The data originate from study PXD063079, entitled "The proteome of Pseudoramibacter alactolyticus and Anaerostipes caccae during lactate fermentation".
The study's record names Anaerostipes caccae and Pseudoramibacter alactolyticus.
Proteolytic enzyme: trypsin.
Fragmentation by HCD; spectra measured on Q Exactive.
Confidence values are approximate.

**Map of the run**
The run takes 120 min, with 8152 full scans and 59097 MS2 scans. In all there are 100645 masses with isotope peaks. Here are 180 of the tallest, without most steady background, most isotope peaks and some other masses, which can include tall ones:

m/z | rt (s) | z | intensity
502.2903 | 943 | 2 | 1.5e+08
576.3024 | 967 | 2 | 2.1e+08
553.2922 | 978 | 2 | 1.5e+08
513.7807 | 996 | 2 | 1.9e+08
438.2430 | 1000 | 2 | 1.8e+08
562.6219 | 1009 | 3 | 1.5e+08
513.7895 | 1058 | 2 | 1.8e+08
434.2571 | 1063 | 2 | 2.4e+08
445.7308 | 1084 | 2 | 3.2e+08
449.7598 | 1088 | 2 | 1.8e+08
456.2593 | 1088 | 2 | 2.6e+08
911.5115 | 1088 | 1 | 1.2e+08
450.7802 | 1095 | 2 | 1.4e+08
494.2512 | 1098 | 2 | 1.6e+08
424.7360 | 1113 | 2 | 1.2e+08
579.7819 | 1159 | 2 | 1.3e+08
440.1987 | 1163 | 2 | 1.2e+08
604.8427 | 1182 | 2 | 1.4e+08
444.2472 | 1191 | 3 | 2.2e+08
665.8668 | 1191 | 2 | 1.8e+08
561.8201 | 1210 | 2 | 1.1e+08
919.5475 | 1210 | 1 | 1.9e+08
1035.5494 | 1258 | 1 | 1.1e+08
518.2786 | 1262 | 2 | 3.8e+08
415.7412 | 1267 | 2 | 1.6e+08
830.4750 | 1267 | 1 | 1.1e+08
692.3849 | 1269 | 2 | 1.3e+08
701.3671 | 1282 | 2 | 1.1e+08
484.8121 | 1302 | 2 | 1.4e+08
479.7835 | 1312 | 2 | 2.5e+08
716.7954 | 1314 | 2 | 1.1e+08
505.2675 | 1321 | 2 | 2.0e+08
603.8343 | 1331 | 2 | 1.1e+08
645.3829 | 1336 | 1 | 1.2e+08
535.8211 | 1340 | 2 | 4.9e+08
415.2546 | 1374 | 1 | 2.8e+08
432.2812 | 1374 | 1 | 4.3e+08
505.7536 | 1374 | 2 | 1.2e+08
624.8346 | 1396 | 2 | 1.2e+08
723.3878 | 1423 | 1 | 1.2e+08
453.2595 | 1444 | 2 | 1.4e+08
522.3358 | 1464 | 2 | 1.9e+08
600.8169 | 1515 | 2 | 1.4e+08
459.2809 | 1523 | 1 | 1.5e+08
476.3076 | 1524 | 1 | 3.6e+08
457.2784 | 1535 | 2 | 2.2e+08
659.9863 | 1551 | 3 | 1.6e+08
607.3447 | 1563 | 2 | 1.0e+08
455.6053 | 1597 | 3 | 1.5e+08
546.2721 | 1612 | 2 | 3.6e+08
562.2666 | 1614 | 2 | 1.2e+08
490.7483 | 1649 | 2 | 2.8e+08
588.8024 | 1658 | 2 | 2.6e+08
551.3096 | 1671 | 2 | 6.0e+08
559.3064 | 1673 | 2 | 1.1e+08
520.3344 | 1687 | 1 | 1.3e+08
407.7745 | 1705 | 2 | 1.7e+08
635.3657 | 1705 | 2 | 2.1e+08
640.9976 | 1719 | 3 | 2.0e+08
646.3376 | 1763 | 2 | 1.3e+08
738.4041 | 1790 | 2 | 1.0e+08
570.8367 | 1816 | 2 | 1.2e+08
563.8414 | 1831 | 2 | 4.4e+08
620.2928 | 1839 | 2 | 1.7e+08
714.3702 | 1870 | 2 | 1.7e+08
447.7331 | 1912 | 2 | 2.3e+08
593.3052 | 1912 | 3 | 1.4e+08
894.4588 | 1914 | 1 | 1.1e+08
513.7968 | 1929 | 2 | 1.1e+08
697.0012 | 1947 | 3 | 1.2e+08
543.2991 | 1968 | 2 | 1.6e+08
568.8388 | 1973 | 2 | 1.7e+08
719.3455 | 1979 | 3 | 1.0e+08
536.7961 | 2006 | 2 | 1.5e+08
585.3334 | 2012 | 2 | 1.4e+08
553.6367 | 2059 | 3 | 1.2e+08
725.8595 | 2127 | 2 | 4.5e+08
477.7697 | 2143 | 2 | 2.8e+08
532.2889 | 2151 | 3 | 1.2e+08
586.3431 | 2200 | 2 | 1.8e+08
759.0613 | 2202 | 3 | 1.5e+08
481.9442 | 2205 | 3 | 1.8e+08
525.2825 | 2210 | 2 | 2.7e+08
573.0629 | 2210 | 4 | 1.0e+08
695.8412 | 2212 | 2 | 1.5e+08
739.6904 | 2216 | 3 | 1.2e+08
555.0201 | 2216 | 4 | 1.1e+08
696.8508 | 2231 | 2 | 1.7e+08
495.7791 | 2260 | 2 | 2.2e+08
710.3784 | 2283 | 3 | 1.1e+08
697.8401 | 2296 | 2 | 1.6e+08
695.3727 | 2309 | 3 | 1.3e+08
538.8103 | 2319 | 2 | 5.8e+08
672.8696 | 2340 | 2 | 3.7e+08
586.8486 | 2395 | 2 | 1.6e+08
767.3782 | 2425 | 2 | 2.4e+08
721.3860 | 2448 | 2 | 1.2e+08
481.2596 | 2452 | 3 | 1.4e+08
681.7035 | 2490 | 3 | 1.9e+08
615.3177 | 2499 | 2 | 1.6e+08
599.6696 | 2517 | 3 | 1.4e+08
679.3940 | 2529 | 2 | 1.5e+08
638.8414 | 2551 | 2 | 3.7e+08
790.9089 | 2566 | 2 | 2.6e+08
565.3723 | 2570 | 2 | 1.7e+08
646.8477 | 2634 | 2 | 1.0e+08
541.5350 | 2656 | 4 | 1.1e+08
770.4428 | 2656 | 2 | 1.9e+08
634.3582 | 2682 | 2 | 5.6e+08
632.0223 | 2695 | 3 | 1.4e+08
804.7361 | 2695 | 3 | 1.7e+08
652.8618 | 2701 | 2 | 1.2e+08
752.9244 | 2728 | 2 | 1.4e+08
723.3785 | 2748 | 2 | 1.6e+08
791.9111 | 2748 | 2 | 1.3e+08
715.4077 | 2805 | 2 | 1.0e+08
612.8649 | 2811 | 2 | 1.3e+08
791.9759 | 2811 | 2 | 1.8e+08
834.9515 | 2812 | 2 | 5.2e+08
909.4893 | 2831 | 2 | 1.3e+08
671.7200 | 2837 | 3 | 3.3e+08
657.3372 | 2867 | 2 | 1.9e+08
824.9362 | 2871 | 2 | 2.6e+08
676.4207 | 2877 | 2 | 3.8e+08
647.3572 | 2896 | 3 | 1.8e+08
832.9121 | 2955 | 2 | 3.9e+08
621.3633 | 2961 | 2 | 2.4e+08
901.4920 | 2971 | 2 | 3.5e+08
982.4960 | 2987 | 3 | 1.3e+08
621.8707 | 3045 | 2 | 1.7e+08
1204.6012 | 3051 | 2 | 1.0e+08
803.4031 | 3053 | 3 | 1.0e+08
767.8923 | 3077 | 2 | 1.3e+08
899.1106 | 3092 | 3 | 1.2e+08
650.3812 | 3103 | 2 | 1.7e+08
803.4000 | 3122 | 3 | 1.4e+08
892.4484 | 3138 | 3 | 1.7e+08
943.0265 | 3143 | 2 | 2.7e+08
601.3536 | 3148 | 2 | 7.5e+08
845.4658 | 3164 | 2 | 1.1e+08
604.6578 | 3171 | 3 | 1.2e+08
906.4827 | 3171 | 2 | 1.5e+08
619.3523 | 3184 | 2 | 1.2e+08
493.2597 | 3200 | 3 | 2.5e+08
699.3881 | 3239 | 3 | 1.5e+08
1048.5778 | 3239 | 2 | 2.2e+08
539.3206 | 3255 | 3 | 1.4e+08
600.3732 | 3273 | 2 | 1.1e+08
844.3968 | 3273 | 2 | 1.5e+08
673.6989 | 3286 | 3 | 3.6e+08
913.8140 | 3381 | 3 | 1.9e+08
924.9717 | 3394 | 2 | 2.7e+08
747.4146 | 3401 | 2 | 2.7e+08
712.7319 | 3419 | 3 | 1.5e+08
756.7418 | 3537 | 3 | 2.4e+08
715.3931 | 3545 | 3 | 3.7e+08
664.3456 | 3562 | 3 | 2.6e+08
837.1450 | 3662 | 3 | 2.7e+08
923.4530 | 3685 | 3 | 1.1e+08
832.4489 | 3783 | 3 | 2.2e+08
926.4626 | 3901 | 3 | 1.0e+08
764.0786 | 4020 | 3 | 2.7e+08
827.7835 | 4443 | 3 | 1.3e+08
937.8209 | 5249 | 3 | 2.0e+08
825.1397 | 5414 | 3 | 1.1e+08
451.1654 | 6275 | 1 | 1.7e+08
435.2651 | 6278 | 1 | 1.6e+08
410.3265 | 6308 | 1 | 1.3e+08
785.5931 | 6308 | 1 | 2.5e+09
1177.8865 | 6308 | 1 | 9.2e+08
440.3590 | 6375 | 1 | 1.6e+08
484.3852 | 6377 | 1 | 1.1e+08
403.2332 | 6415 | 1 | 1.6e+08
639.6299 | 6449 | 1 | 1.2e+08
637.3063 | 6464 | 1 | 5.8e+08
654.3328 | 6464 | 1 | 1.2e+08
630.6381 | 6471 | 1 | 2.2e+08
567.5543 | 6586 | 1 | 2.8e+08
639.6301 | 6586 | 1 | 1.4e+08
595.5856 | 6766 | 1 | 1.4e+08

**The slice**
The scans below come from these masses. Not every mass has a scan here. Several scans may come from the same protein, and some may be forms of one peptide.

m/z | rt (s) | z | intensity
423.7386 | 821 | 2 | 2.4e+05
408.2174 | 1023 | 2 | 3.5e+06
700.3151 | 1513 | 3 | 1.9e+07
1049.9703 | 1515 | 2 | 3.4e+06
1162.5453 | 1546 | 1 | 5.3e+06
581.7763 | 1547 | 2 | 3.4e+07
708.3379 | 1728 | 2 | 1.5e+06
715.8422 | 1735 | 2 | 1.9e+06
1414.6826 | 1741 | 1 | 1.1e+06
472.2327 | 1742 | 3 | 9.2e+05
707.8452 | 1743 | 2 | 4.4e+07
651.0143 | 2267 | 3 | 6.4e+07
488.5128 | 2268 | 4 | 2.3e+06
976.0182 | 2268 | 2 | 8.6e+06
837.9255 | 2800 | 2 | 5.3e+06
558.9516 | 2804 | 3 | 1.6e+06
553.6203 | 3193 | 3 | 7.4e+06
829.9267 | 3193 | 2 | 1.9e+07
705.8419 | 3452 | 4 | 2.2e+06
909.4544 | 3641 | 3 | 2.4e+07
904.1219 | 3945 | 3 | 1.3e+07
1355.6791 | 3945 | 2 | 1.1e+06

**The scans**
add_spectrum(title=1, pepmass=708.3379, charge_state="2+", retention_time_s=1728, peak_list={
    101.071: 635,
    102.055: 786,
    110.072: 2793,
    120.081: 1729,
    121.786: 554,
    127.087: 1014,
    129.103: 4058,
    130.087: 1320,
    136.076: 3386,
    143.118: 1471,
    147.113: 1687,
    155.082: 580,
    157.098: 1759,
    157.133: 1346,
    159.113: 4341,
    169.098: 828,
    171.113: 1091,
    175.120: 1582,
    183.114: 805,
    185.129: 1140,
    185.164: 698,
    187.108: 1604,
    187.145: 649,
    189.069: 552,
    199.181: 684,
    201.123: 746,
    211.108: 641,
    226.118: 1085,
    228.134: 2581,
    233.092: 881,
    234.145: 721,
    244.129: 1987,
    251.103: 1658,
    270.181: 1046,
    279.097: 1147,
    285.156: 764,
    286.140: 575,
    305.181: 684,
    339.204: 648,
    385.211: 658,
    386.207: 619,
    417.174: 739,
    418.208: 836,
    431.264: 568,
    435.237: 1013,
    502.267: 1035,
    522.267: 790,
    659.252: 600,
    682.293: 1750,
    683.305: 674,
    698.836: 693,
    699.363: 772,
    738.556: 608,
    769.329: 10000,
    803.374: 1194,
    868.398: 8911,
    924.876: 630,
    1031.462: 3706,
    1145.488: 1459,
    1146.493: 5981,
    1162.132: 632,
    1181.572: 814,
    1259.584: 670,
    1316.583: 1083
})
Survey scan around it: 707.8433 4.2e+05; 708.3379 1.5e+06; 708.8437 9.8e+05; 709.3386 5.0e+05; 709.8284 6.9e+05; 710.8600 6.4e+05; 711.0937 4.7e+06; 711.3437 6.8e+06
Assigned peaks:
175.120: y1+
435.237: y3+
522.267: y4+
682.293: y5+
769.329: y6+
868.398: y7+
1031.462: y8+
1146.493: y9+
1259.584: y10+
1316.583: y11+
157.098: b2+
270.181: b3+
385.211: b4+
418.208: y3-NH3+
129.103: a2+
143.118: int. GL-CO
159.113: int. VS-CO
169.098: int. VS-H2O
171.113: int. GL
187.108: int. VS
251.103: int. N(+0.98)Y-CO
279.097: int. N(+0.98)Y
286.140: int. GLN(+0.98)
136.076: immonium Y
Putative IDs:
1. VGLN(+0.98)YVSC(+57.02)SPYR [99%]
Protein: Pyruvate, phosphate dikinase (ppdK, B0MAG9, Anaerostipes caccae)

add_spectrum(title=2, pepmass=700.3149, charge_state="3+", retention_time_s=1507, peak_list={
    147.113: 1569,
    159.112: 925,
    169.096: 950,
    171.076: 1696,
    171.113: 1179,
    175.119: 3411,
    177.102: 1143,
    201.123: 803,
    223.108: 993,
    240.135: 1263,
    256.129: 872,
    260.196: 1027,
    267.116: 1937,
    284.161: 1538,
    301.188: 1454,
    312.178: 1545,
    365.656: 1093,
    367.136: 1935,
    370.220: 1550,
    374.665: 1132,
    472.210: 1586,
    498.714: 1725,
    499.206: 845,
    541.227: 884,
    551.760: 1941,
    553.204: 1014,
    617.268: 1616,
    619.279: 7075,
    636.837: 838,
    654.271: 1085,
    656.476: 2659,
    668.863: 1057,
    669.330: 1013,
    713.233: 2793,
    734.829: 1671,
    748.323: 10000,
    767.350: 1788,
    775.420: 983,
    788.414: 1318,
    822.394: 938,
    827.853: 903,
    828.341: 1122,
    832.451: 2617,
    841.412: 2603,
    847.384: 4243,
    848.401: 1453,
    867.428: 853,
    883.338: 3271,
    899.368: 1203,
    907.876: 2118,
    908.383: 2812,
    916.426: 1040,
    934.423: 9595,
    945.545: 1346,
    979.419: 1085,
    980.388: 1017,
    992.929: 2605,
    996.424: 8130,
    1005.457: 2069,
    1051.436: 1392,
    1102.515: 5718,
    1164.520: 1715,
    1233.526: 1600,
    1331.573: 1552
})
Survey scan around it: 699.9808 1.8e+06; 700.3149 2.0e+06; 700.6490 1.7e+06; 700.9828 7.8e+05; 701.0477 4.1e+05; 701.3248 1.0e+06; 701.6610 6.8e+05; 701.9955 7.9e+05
Assigned peaks:
175.119: y1+
312.178: y2+
472.210: y3+
619.279: y4+
748.323: y5+
374.665: y5++
847.384: y6+
934.423: y7+
1005.457: y8+
1102.515: y9+
551.760: y9++
1331.573: y12+
734.829: y13++
827.853: y15++
907.876: y16++
992.929: y18++
171.113: b2+
767.350: b7+
996.424: b10+
498.714: b10++
1164.520: b12+
365.656: y5-H2O++
916.426: y7-H2O+
899.368: y16-NH3++
1233.526: b13-H2O+
617.268: b13-H2O++
169.096: int. PA
256.129: int. PAS
367.136: int. HGGD
908.383: y16++ M+1
Putative IDs:
1. LGIC(+57.02)GEHGGDPASVEFC(+57.02)HR with an M+1 precursor [99%]
Protein: Pyruvate, phosphate dikinase (ppdK, B0MAG9, Anaerostipes caccae)

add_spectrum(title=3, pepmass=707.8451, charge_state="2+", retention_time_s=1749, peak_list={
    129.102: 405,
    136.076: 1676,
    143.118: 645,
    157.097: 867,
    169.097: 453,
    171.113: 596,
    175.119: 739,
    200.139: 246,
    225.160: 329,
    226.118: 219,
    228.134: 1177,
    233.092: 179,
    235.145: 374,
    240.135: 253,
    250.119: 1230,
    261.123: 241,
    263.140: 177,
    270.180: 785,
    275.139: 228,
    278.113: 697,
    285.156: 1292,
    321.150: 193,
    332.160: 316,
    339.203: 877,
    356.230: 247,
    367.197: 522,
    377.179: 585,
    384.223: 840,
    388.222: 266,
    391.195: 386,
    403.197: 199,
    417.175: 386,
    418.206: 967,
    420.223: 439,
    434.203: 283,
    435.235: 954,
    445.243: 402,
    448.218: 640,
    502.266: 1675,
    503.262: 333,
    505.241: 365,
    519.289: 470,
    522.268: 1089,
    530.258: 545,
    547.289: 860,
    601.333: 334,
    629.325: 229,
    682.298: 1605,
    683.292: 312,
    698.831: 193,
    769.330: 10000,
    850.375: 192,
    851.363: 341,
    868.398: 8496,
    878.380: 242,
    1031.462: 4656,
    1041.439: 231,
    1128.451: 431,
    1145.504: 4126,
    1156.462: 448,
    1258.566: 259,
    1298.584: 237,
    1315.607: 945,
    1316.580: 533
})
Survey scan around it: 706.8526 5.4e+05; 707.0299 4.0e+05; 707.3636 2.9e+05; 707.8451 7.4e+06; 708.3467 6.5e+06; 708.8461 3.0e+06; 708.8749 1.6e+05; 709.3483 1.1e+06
Relative to scan 1, the neutral mass is about 0.99 Da lighter. The peaks in common include that scan's b3+, y1+, y3+, y4+, y5+, y6+, y7+ and y8+. Moved by the same mass: scan 1's b4+ to 384.223, y9+ to 1145.504, y11+ to 1315.607.
Assigned peaks:
175.119: y1+
435.235: y3+
522.268: y4+
682.298: y5+
769.330: y6+
868.398: y7+
1031.462: y8+
1145.504: y9+
1315.607: y11+
157.097: b2+
270.180: b3+
384.223: b4+
547.289: b5+
418.206: y3-NH3+
505.241: y4-NH3+
851.363: y7-NH3+
1298.584: y11-NH3+
367.197: b4-NH3+
530.258: b5-NH3+
629.325: b6-NH3+
129.102: a2+
356.230: a4+
519.289: a5+
698.831: prec-H2O++
143.118: int. GL-CO
171.113: int. GL
200.139: int. LN-CO
228.134: int. LN
235.145: int. YV-CO
250.119: int. NY-CO
261.123: int. PY
263.140: int. YV
278.113: int. NY
285.156: int. GLN
377.179: int. NYV
391.195: int. LNY
448.218: int. GLNY
136.076: immonium Y
Putative IDs:
1. VGLNYVSC(+57.02)SPYR [99%]
Protein: Pyruvate, phosphate dikinase (ppdK, B0MAG9, Anaerostipes caccae)

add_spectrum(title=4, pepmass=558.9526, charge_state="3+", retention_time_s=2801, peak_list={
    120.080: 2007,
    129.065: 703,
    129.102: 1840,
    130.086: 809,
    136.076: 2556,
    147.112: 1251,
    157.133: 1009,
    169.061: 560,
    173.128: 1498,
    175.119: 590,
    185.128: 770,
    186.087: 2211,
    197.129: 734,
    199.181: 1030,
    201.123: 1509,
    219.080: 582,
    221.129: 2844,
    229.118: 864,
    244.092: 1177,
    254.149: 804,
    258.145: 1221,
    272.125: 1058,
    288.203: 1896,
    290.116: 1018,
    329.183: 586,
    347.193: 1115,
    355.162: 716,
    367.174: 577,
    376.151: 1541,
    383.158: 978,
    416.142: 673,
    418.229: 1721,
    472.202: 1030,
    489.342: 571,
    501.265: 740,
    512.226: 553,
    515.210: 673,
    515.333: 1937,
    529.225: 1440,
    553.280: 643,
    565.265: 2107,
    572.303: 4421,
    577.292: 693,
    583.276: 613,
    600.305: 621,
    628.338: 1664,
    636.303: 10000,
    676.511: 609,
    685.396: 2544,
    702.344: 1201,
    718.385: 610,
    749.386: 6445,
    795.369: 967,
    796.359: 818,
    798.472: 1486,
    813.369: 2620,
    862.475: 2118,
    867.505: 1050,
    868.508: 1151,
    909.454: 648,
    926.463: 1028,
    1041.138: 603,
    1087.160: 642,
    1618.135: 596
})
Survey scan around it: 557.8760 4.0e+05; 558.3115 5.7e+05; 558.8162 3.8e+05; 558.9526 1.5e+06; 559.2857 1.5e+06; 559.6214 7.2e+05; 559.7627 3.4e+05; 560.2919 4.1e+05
Assigned peaks:
147.112: y1+
347.193: y3+
418.229: y4+
565.265: y5+
636.303: y6+
749.386: y7+
862.475: y8+
229.118: b2+
472.202: b4+
529.225: b5+
813.369: b8+
926.463: b9+
129.102: y1-H2O+
130.086: y1-NH3+
258.145: y2-H2O+
501.265: y5-CH4SO+
572.303: y6-CH4SO+
798.472: y8-CH4SO+
795.369: b8-H2O+
201.123: a2+
329.183: a3+
553.280: prec-NH3+++
157.133: int. IA-CO
185.128: int. IA
186.087: int. GQ
219.080: int. AM(+15.99)
244.092: int. DQ
272.125: int. DGV
290.116: int. AM(+15.99)A
416.142: int. DQDG
Putative IDs:
1. LDQDGVGQLIAM(+15.99)AAEK [99%]
Protein: Pyruvate, phosphate dikinase (ppdK, B0MAG9, Anaerostipes caccae)

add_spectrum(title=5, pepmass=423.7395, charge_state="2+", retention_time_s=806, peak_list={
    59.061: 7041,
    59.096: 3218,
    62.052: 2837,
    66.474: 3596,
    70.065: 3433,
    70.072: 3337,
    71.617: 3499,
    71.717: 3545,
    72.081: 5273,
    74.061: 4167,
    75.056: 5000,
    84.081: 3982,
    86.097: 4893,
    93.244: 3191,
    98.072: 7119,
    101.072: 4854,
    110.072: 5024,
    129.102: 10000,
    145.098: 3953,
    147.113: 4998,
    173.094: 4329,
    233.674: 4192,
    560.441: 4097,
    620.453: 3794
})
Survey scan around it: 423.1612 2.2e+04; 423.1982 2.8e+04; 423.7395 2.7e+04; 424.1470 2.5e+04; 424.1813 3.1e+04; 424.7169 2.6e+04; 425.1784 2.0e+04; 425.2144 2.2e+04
Assigned peaks: no assignments
Putative IDs: none found

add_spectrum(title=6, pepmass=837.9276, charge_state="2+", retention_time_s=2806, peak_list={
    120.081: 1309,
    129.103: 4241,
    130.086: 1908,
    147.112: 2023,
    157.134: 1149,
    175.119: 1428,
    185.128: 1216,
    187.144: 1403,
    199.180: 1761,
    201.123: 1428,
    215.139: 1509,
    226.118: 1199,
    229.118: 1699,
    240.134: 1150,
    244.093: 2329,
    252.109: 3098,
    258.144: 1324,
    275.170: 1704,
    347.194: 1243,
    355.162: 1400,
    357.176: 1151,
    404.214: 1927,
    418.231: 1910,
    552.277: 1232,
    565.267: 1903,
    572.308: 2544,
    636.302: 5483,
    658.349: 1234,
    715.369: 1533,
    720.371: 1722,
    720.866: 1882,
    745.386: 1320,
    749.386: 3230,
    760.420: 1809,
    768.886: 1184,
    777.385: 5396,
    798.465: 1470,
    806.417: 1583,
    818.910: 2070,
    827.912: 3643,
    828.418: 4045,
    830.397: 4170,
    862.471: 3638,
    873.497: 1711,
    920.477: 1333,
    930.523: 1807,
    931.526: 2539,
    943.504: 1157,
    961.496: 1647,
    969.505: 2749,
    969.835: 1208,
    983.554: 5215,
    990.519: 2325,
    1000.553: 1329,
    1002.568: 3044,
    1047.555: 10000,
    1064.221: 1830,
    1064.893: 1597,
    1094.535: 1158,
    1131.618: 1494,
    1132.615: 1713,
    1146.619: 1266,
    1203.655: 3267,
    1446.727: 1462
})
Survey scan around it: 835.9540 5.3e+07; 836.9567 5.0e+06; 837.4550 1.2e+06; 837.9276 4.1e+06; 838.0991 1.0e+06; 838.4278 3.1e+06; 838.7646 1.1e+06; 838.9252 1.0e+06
Same neutral mass as scan 4, in a different charge state and at about the same time. Shared peaks include scan 4's b2+, y1+, y3+, y4+, y5+, y6+, y7+ and y8+.
Assigned peaks:
147.112: y1+
347.194: y3+
418.231: y4+
565.267: y5+
636.302: y6+
749.386: y7+
862.471: y8+
990.519: y9+
1047.555: y10+
1146.619: y11+
1203.655: y12+
1446.727: y14+
229.118: b2+
357.176: b3+
129.103: y1-H2O+
130.086: y1-NH3+
258.144: y2-H2O+
572.308: y6-CH4SO+
983.554: y10-CH4SO+
201.123: a2+
Putative IDs:
1. LDQDGVGQLIAM(+15.99)AAEK [99%]
Protein: Pyruvate, phosphate dikinase (ppdK, B0MAG9, Anaerostipes caccae)

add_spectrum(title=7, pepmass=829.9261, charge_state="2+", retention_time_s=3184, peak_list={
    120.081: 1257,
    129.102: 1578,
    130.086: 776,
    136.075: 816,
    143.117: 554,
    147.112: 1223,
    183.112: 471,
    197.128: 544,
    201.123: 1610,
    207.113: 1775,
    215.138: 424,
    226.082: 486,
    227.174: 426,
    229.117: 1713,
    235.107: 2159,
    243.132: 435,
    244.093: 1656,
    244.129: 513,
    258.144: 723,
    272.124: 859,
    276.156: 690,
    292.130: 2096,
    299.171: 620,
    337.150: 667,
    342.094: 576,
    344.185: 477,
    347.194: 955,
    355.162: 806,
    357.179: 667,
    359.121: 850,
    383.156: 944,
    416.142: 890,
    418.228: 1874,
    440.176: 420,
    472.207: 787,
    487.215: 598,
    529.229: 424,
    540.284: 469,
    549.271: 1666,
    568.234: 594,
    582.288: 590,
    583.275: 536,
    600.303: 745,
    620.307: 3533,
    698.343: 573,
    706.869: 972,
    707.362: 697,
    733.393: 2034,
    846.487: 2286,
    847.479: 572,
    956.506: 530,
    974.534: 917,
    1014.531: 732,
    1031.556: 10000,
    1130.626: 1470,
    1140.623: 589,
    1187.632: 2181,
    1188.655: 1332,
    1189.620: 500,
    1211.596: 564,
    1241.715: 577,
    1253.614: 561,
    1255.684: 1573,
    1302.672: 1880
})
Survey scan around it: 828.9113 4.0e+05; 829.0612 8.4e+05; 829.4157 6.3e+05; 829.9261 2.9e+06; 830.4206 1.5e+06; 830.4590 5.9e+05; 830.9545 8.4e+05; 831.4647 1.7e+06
Relative to scan 4, the neutral mass is about 16.00 Da lighter. Shared peaks include that scan's b2+, b4+, b5+, y1+, y3+ and y4+. Moved by the same mass: that scan's y5+ to 549.271, y6+ to 620.307, y7+ to 733.393, y8+ to 846.487.
Assigned peaks:
147.112: y1+
276.156: y2+
347.194: y3+
418.228: y4+
549.271: y5+
620.307: y6+
733.393: y7+
846.487: y8+
974.534: y9+
1031.556: y10+
1130.626: y11+
1187.632: y12+
1302.672: y13+
229.117: b2+
357.179: b3+
472.207: b4+
529.229: b5+
129.102: y1-H2O+
130.086: y1-NH3+
258.144: y2-H2O+
956.506: y9-H2O+
1014.531: y10-NH3+
706.869: y14-H2O++
707.362: y14-NH3++
201.123: a2+
227.174: int. LI
244.093: int. DQ
272.124: int. DGV
299.171: int. GQL
359.121: int. DQD
416.142: int. DQDG
Putative IDs:
1. LDQDGVGQLIAMAAEK [99%]
Protein: Pyruvate, phosphate dikinase (ppdK, B0MAG9, Anaerostipes caccae)

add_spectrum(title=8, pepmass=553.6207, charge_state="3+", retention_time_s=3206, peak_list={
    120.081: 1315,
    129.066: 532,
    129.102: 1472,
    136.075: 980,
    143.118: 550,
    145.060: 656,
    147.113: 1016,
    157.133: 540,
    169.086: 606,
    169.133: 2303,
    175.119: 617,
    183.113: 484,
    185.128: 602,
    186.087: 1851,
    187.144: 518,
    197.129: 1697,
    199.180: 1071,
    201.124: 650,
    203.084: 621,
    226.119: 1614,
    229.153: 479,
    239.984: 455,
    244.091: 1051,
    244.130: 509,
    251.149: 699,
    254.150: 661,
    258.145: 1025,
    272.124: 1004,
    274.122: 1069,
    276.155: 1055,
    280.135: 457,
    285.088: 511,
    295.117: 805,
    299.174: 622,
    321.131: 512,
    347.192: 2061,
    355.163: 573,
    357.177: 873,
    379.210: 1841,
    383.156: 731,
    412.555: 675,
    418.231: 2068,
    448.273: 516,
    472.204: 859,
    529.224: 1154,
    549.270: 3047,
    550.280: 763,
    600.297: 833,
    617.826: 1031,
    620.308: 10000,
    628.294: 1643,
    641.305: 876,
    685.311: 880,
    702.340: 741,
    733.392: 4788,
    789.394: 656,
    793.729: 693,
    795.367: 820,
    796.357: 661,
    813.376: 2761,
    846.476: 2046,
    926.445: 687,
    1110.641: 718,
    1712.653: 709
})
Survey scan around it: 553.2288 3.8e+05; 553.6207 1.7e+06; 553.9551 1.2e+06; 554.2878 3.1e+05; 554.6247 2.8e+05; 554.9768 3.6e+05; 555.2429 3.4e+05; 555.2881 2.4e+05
Same neutral mass as scan 7, in a different charge state and at about the same time. Shared peaks include that scan's y1+, y2+, y3+, y4+, y5+, y6+, y7+ and y8+.
Assigned peaks:
147.113: y1+
276.155: y2+
347.192: y3+
418.231: y4+
549.270: y5+
620.308: y6+
733.392: y7+
846.476: y8+
357.177: b3+
472.204: b4+
529.224: b5+
628.294: b6+
685.311: b7+
813.376: b8+
129.102: y1-H2O+
258.145: y2-H2O+
795.367: b8-H2O+
201.124: a2+
600.297: a6+
157.133: int. IA-CO
185.128: int. IA
186.087: int. GQ
203.084: int. AM
244.091: int. DQ
272.124: int. DGV
274.122: int. AMA
299.174: int. GQL
Putative IDs:
1. LDQDGVGQLIAMAAEK [99%]
Protein: Pyruvate, phosphate dikinase (ppdK, B0MAG9, Anaerostipes caccae)

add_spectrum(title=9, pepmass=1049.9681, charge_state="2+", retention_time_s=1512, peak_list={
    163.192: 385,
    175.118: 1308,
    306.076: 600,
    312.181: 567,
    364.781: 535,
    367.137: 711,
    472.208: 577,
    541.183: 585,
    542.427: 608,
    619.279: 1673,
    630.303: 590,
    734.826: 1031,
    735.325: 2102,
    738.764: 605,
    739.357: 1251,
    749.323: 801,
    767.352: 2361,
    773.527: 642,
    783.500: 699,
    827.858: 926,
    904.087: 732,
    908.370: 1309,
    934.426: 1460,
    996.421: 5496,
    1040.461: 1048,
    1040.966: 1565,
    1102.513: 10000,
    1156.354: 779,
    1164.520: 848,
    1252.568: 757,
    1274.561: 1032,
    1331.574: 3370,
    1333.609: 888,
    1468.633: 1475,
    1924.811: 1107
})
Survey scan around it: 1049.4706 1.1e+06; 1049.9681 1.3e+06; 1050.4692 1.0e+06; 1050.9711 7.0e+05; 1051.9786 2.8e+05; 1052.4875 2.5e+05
Assigned peaks:
175.118: y1+
312.181: y2+
472.208: y3+
619.279: y4+
934.426: y7+
1102.513: y9+
1274.561: y11+
1331.574: y12+
1468.633: y13+
734.826: y13++
827.858: y15++
630.303: b6+
767.352: b7+
996.421: b10+
1164.520: b12+
739.357: a7+
1040.461: prec-H2O++
1040.966: prec-NH3++
367.137: int. HGGD
735.325: y13++ M+1
Putative IDs:
1. LGIC(+57.02)GEHGGDPASVEFC(+57.02)HR with an M+1 precursor [99%]
Protein: Pyruvate, phosphate dikinase (ppdK, B0MAG9, Anaerostipes caccae)

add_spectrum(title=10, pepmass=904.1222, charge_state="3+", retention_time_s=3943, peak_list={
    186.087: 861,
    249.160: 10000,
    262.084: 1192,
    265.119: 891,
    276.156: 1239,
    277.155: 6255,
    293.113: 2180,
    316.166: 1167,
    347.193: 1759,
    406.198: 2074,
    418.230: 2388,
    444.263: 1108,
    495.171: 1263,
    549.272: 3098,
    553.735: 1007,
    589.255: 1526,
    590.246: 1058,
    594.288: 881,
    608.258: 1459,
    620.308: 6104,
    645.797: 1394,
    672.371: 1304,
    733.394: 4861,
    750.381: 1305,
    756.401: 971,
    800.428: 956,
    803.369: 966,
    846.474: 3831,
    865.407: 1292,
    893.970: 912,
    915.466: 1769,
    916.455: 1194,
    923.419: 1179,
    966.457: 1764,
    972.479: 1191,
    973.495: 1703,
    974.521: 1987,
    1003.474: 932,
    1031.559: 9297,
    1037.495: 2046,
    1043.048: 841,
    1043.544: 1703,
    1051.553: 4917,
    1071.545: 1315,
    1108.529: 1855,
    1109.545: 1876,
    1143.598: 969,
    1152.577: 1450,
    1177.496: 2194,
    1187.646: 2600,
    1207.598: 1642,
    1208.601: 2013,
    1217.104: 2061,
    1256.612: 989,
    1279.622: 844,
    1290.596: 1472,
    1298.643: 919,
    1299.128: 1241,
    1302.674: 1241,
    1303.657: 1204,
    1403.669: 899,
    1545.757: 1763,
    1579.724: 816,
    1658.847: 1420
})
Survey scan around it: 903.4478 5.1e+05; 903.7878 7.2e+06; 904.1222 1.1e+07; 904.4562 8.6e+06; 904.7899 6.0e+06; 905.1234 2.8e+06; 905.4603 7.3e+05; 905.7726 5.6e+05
Assigned peaks:
276.156: y2+
347.193: y3+
418.230: y4+
549.272: y5+
620.308: y6+
733.394: y7+
846.474: y8+
1031.559: y10+
1187.646: y12+
1302.674: y13+
1545.757: y15+
1658.847: y16+
893.970: y17++
1051.553: y20++
1152.577: y22++
1217.104: y23++
1298.643: y24++
277.155: b2+
406.198: b3+
608.258: b5+
923.419: b8+
1279.622: b11+
1579.724: b14+
1043.048: y20-NH3++
590.246: b5-H2O+
1208.601: b23-H2O++
249.160: a2+
186.087: int. GQ
265.119: int. YE-CO
293.113: int. YE
316.166: int. PFA
444.263: int. PFAK
495.171: int. YESD
672.371: int. PFAKLD
1043.544: y20-NH3++ M+1
Putative IDs:
1. IYESDPFAKLDQDGVGQLIAMAAEK with an M+1 precursor [99%]
Protein: Pyruvate, phosphate dikinase (ppdK, B0MAG9, Anaerostipes caccae)

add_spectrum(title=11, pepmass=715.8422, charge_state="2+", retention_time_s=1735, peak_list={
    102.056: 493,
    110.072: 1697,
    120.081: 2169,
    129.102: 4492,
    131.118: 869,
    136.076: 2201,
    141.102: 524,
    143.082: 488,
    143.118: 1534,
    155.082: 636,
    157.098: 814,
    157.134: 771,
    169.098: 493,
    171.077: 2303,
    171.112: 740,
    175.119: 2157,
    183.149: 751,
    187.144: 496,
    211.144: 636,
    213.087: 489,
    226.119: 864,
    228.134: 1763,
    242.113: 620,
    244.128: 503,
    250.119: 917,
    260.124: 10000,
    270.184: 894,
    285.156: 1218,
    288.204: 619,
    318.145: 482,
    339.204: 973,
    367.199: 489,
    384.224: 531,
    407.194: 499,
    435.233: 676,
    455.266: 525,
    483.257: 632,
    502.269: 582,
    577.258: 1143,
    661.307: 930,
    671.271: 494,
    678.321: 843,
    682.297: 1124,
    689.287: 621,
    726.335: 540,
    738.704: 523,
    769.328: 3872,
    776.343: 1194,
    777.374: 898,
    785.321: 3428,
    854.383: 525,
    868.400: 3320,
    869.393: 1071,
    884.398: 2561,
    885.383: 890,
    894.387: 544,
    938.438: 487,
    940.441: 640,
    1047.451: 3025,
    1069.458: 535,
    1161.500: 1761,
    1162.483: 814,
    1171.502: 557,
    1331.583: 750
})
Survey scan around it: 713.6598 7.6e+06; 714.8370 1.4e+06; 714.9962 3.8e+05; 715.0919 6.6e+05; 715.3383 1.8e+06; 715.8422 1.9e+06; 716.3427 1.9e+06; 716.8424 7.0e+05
Assigned peaks: no assignments
Putative IDs: unknown

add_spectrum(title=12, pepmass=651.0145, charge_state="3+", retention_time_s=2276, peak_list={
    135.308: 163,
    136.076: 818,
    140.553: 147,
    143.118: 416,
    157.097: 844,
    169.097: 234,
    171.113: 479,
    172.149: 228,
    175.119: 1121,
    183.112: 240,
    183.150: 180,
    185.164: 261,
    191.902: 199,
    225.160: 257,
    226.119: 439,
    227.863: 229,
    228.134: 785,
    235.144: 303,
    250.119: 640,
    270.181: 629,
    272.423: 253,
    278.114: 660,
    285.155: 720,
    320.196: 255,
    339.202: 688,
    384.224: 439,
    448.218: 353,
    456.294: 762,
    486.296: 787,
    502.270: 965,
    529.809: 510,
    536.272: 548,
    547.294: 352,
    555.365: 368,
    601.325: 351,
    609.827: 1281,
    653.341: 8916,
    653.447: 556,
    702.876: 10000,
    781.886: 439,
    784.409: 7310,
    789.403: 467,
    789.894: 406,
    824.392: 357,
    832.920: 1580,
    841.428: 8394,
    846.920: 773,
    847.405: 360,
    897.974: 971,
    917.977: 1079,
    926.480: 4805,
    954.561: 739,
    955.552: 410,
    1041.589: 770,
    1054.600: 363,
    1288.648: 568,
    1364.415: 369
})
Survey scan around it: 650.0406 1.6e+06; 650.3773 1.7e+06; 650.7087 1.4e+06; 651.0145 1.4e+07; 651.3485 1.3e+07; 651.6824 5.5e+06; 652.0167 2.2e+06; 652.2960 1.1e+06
Against scan 3, the neutral mass is about 536.35 Da heavier. Recurring here: that scan's b2+, b3+, b4+, b5+ and y1+.
Assigned peaks:
175.119: y1+
456.294: y4+
555.365: y5+
486.296: y8++
529.809: y9++
609.827: y10++
653.341: y11++
702.876: y12++
784.409: y13++
841.428: y14++
897.974: y15++
926.480: y16++
157.097: b2+
270.181: b3+
384.224: b4+
547.294: b5+
954.561: y8-NH3+
1041.589: y9-NH3+
1288.648: y11-NH3+
832.920: y14-NH3++
917.977: y16-NH3++
143.118: int. GL-CO
171.113: int. GL
228.134: int. LN
250.119: int. NY-CO
278.114: int. NY
285.155: int. GLN
448.218: int. GLNY
136.076: immonium Y
Putative IDs:
1. VGLNYVSC(+57.02)SPYRVPIAR [99%]
Protein: Pyruvate, phosphate dikinase (ppdK, B0MAG9, Anaerostipes caccae)

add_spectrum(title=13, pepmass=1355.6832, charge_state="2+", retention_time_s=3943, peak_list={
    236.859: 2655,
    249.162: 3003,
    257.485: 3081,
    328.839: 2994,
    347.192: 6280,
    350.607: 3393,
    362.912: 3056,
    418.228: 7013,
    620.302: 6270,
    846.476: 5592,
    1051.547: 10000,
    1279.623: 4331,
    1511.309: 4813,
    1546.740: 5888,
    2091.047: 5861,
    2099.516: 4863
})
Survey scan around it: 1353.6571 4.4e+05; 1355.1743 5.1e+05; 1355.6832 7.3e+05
Assigned peaks:
347.192: y3+
418.228: y4+
620.302: y6+
846.476: y8+
1051.547: y20++
1279.623: b11+
249.162: a2+
Putative IDs:
1. IYESDPFAKLDQDGVGQLIAMAAEK with an M+1 precursor [90%]
Protein: Pyruvate, phosphate dikinase (ppdK, B0MAG9, Anaerostipes caccae)

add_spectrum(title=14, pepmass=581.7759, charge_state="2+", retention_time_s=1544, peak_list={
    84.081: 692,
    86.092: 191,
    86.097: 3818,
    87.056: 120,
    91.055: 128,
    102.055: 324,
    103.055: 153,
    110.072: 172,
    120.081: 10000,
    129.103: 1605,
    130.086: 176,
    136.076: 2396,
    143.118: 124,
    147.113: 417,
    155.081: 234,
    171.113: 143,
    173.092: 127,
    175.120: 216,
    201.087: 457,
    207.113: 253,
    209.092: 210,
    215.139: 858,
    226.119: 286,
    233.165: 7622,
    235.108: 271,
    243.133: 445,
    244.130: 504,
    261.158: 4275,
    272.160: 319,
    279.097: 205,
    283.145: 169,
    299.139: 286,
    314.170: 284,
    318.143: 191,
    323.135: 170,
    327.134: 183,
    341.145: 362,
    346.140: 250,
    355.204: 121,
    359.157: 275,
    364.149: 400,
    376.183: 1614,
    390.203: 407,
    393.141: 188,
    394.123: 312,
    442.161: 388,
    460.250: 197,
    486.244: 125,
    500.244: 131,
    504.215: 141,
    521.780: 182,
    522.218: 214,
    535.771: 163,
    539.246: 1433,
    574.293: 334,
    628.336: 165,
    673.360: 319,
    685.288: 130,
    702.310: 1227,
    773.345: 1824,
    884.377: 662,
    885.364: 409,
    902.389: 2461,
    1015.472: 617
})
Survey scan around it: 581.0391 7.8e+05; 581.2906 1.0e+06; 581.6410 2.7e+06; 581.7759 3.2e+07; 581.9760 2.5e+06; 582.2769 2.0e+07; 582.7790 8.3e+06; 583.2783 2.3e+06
Assigned peaks:
147.113: y1+
376.183: y3+
539.246: y4+
702.310: y5+
773.345: y6+
1015.472: y8+
261.158: b2+
390.203: b3+
902.389: b7+
129.103: y1-H2O+
130.086: y1-NH3+
244.130: y2-NH3+
359.157: y3-NH3+
522.218: y4-NH3+
685.288: y5-NH3+
885.364: y7-NH3+
884.377: b7-H2O+
233.165: a2+
173.092: int. EA-CO
201.087: int. EA
207.113: int. AY-CO
215.139: int. LE-CO
235.108: int. AY
243.133: int. LE
279.097: int. YD
299.139: int. YY-CO
314.170: int. LEA
327.134: int. YY
346.140: int. EAY-H2O
364.149: int. EAY
393.141: int. YDN
442.161: int. YYD
84.081: immonium K-NH3
86.097: immonium L/I
87.056: immonium N
102.055: immonium E
120.081: immonium F
136.076: immonium Y
Putative IDs:
1. FLEAYYDNK [99%]
Protein: Pyruvate, phosphate dikinase (ppdK, B0MAG9, Anaerostipes caccae)

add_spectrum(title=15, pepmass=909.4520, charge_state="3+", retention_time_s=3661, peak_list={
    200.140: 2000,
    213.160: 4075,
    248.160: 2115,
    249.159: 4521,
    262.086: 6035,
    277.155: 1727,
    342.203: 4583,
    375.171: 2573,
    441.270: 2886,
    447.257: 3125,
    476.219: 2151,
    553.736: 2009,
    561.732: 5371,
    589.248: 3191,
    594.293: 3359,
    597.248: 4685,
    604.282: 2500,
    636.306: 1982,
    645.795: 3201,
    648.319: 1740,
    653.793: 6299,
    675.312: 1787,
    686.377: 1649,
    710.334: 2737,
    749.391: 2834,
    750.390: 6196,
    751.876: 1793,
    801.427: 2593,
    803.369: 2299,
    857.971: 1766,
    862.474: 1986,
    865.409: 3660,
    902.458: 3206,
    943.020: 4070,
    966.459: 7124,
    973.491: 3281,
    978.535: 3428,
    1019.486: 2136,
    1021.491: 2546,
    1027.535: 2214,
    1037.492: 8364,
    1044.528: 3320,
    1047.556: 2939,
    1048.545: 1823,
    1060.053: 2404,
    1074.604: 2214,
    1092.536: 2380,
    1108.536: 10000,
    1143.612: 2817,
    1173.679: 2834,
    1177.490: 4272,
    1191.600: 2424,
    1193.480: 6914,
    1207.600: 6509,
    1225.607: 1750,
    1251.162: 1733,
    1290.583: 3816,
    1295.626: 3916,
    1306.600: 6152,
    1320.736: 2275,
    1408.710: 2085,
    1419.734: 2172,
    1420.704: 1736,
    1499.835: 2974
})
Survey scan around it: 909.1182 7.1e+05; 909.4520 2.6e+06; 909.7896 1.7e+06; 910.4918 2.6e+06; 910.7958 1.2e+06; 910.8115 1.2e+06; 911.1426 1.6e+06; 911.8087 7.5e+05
Assigned peaks:
636.306: y6+
749.391: y7+
862.474: y8+
1047.556: y10+
902.458: y17++
1060.053: y20++
1225.607: y23++
277.155: b2+
249.159: a2+
Putative IDs:
1. IYESDPFAKLDQ(+0.98)DGVGQLIAM(+15.99)AAEK [50%]
2. IYESDPFAKLDQDGVGQLIAM(+15.99)AAEK with an M+1 precursor [20%]
3. IYESDPFAKLDQDGVGQ(+0.98)LIAM(+15.99)AAEK [20%]
The extra dalton could be deamidation or an isotope peak.
Protein: Pyruvate, phosphate dikinase (ppdK, B0MAG9, Anaerostipes caccae)

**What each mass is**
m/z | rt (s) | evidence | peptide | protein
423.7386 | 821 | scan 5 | not assigned | -
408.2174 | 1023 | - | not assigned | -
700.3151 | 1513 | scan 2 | LGIC(+57.02)GEHGGDPASVEFC(+57.02)HR with an M+1 precursor | ppdK
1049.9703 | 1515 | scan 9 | LGIC(+57.02)GEHGGDPASVEFC(+57.02)HR with an M+1 precursor | ppdK
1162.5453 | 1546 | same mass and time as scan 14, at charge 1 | FLEAYYDNK | ppdK
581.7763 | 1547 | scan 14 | FLEAYYDNK | ppdK
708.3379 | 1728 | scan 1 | VGLN(+0.98)YVSC(+57.02)SPYR | ppdK
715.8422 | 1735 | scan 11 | not assigned | -
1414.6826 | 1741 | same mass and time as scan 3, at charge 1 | VGLNYVSC(+57.02)SPYR | ppdK
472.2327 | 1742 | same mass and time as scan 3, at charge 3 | VGLNYVSC(+57.02)SPYR | ppdK
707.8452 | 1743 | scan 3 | VGLNYVSC(+57.02)SPYR | ppdK
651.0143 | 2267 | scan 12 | VGLNYVSC(+57.02)SPYRVPIAR | ppdK
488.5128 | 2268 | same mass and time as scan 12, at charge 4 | VGLNYVSC(+57.02)SPYRVPIAR | ppdK
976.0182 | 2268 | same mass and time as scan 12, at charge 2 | VGLNYVSC(+57.02)SPYRVPIAR | ppdK
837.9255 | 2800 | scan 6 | LDQDGVGQLIAM(+15.99)AAEK | ppdK
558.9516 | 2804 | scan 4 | LDQDGVGQLIAM(+15.99)AAEK | ppdK
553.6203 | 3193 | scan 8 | LDQDGVGQLIAMAAEK | ppdK
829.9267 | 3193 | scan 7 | LDQDGVGQLIAMAAEK | ppdK
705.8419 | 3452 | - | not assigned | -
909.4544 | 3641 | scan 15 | IYESDPFAKLDQ(+0.98)DGVGQLIAM(+15.99)AAEK (uncertain) | ppdK
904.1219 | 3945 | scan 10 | IYESDPFAKLDQDGVGQLIAMAAEK with an M+1 precursor | ppdK
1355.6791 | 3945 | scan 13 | IYESDPFAKLDQDGVGQLIAMAAEK with an M+1 precursor | ppdK

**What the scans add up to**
- Scans 1, 2, 3, 4, 6, 7, 8, 9, 10, 12, 13, 14 and 15: 6 peptides of Pyruvate, phosphate dikinase (ppdK, B0MAG9, Anaerostipes caccae). These scans cover residues 785-818 and 828-863 of its 874 residues.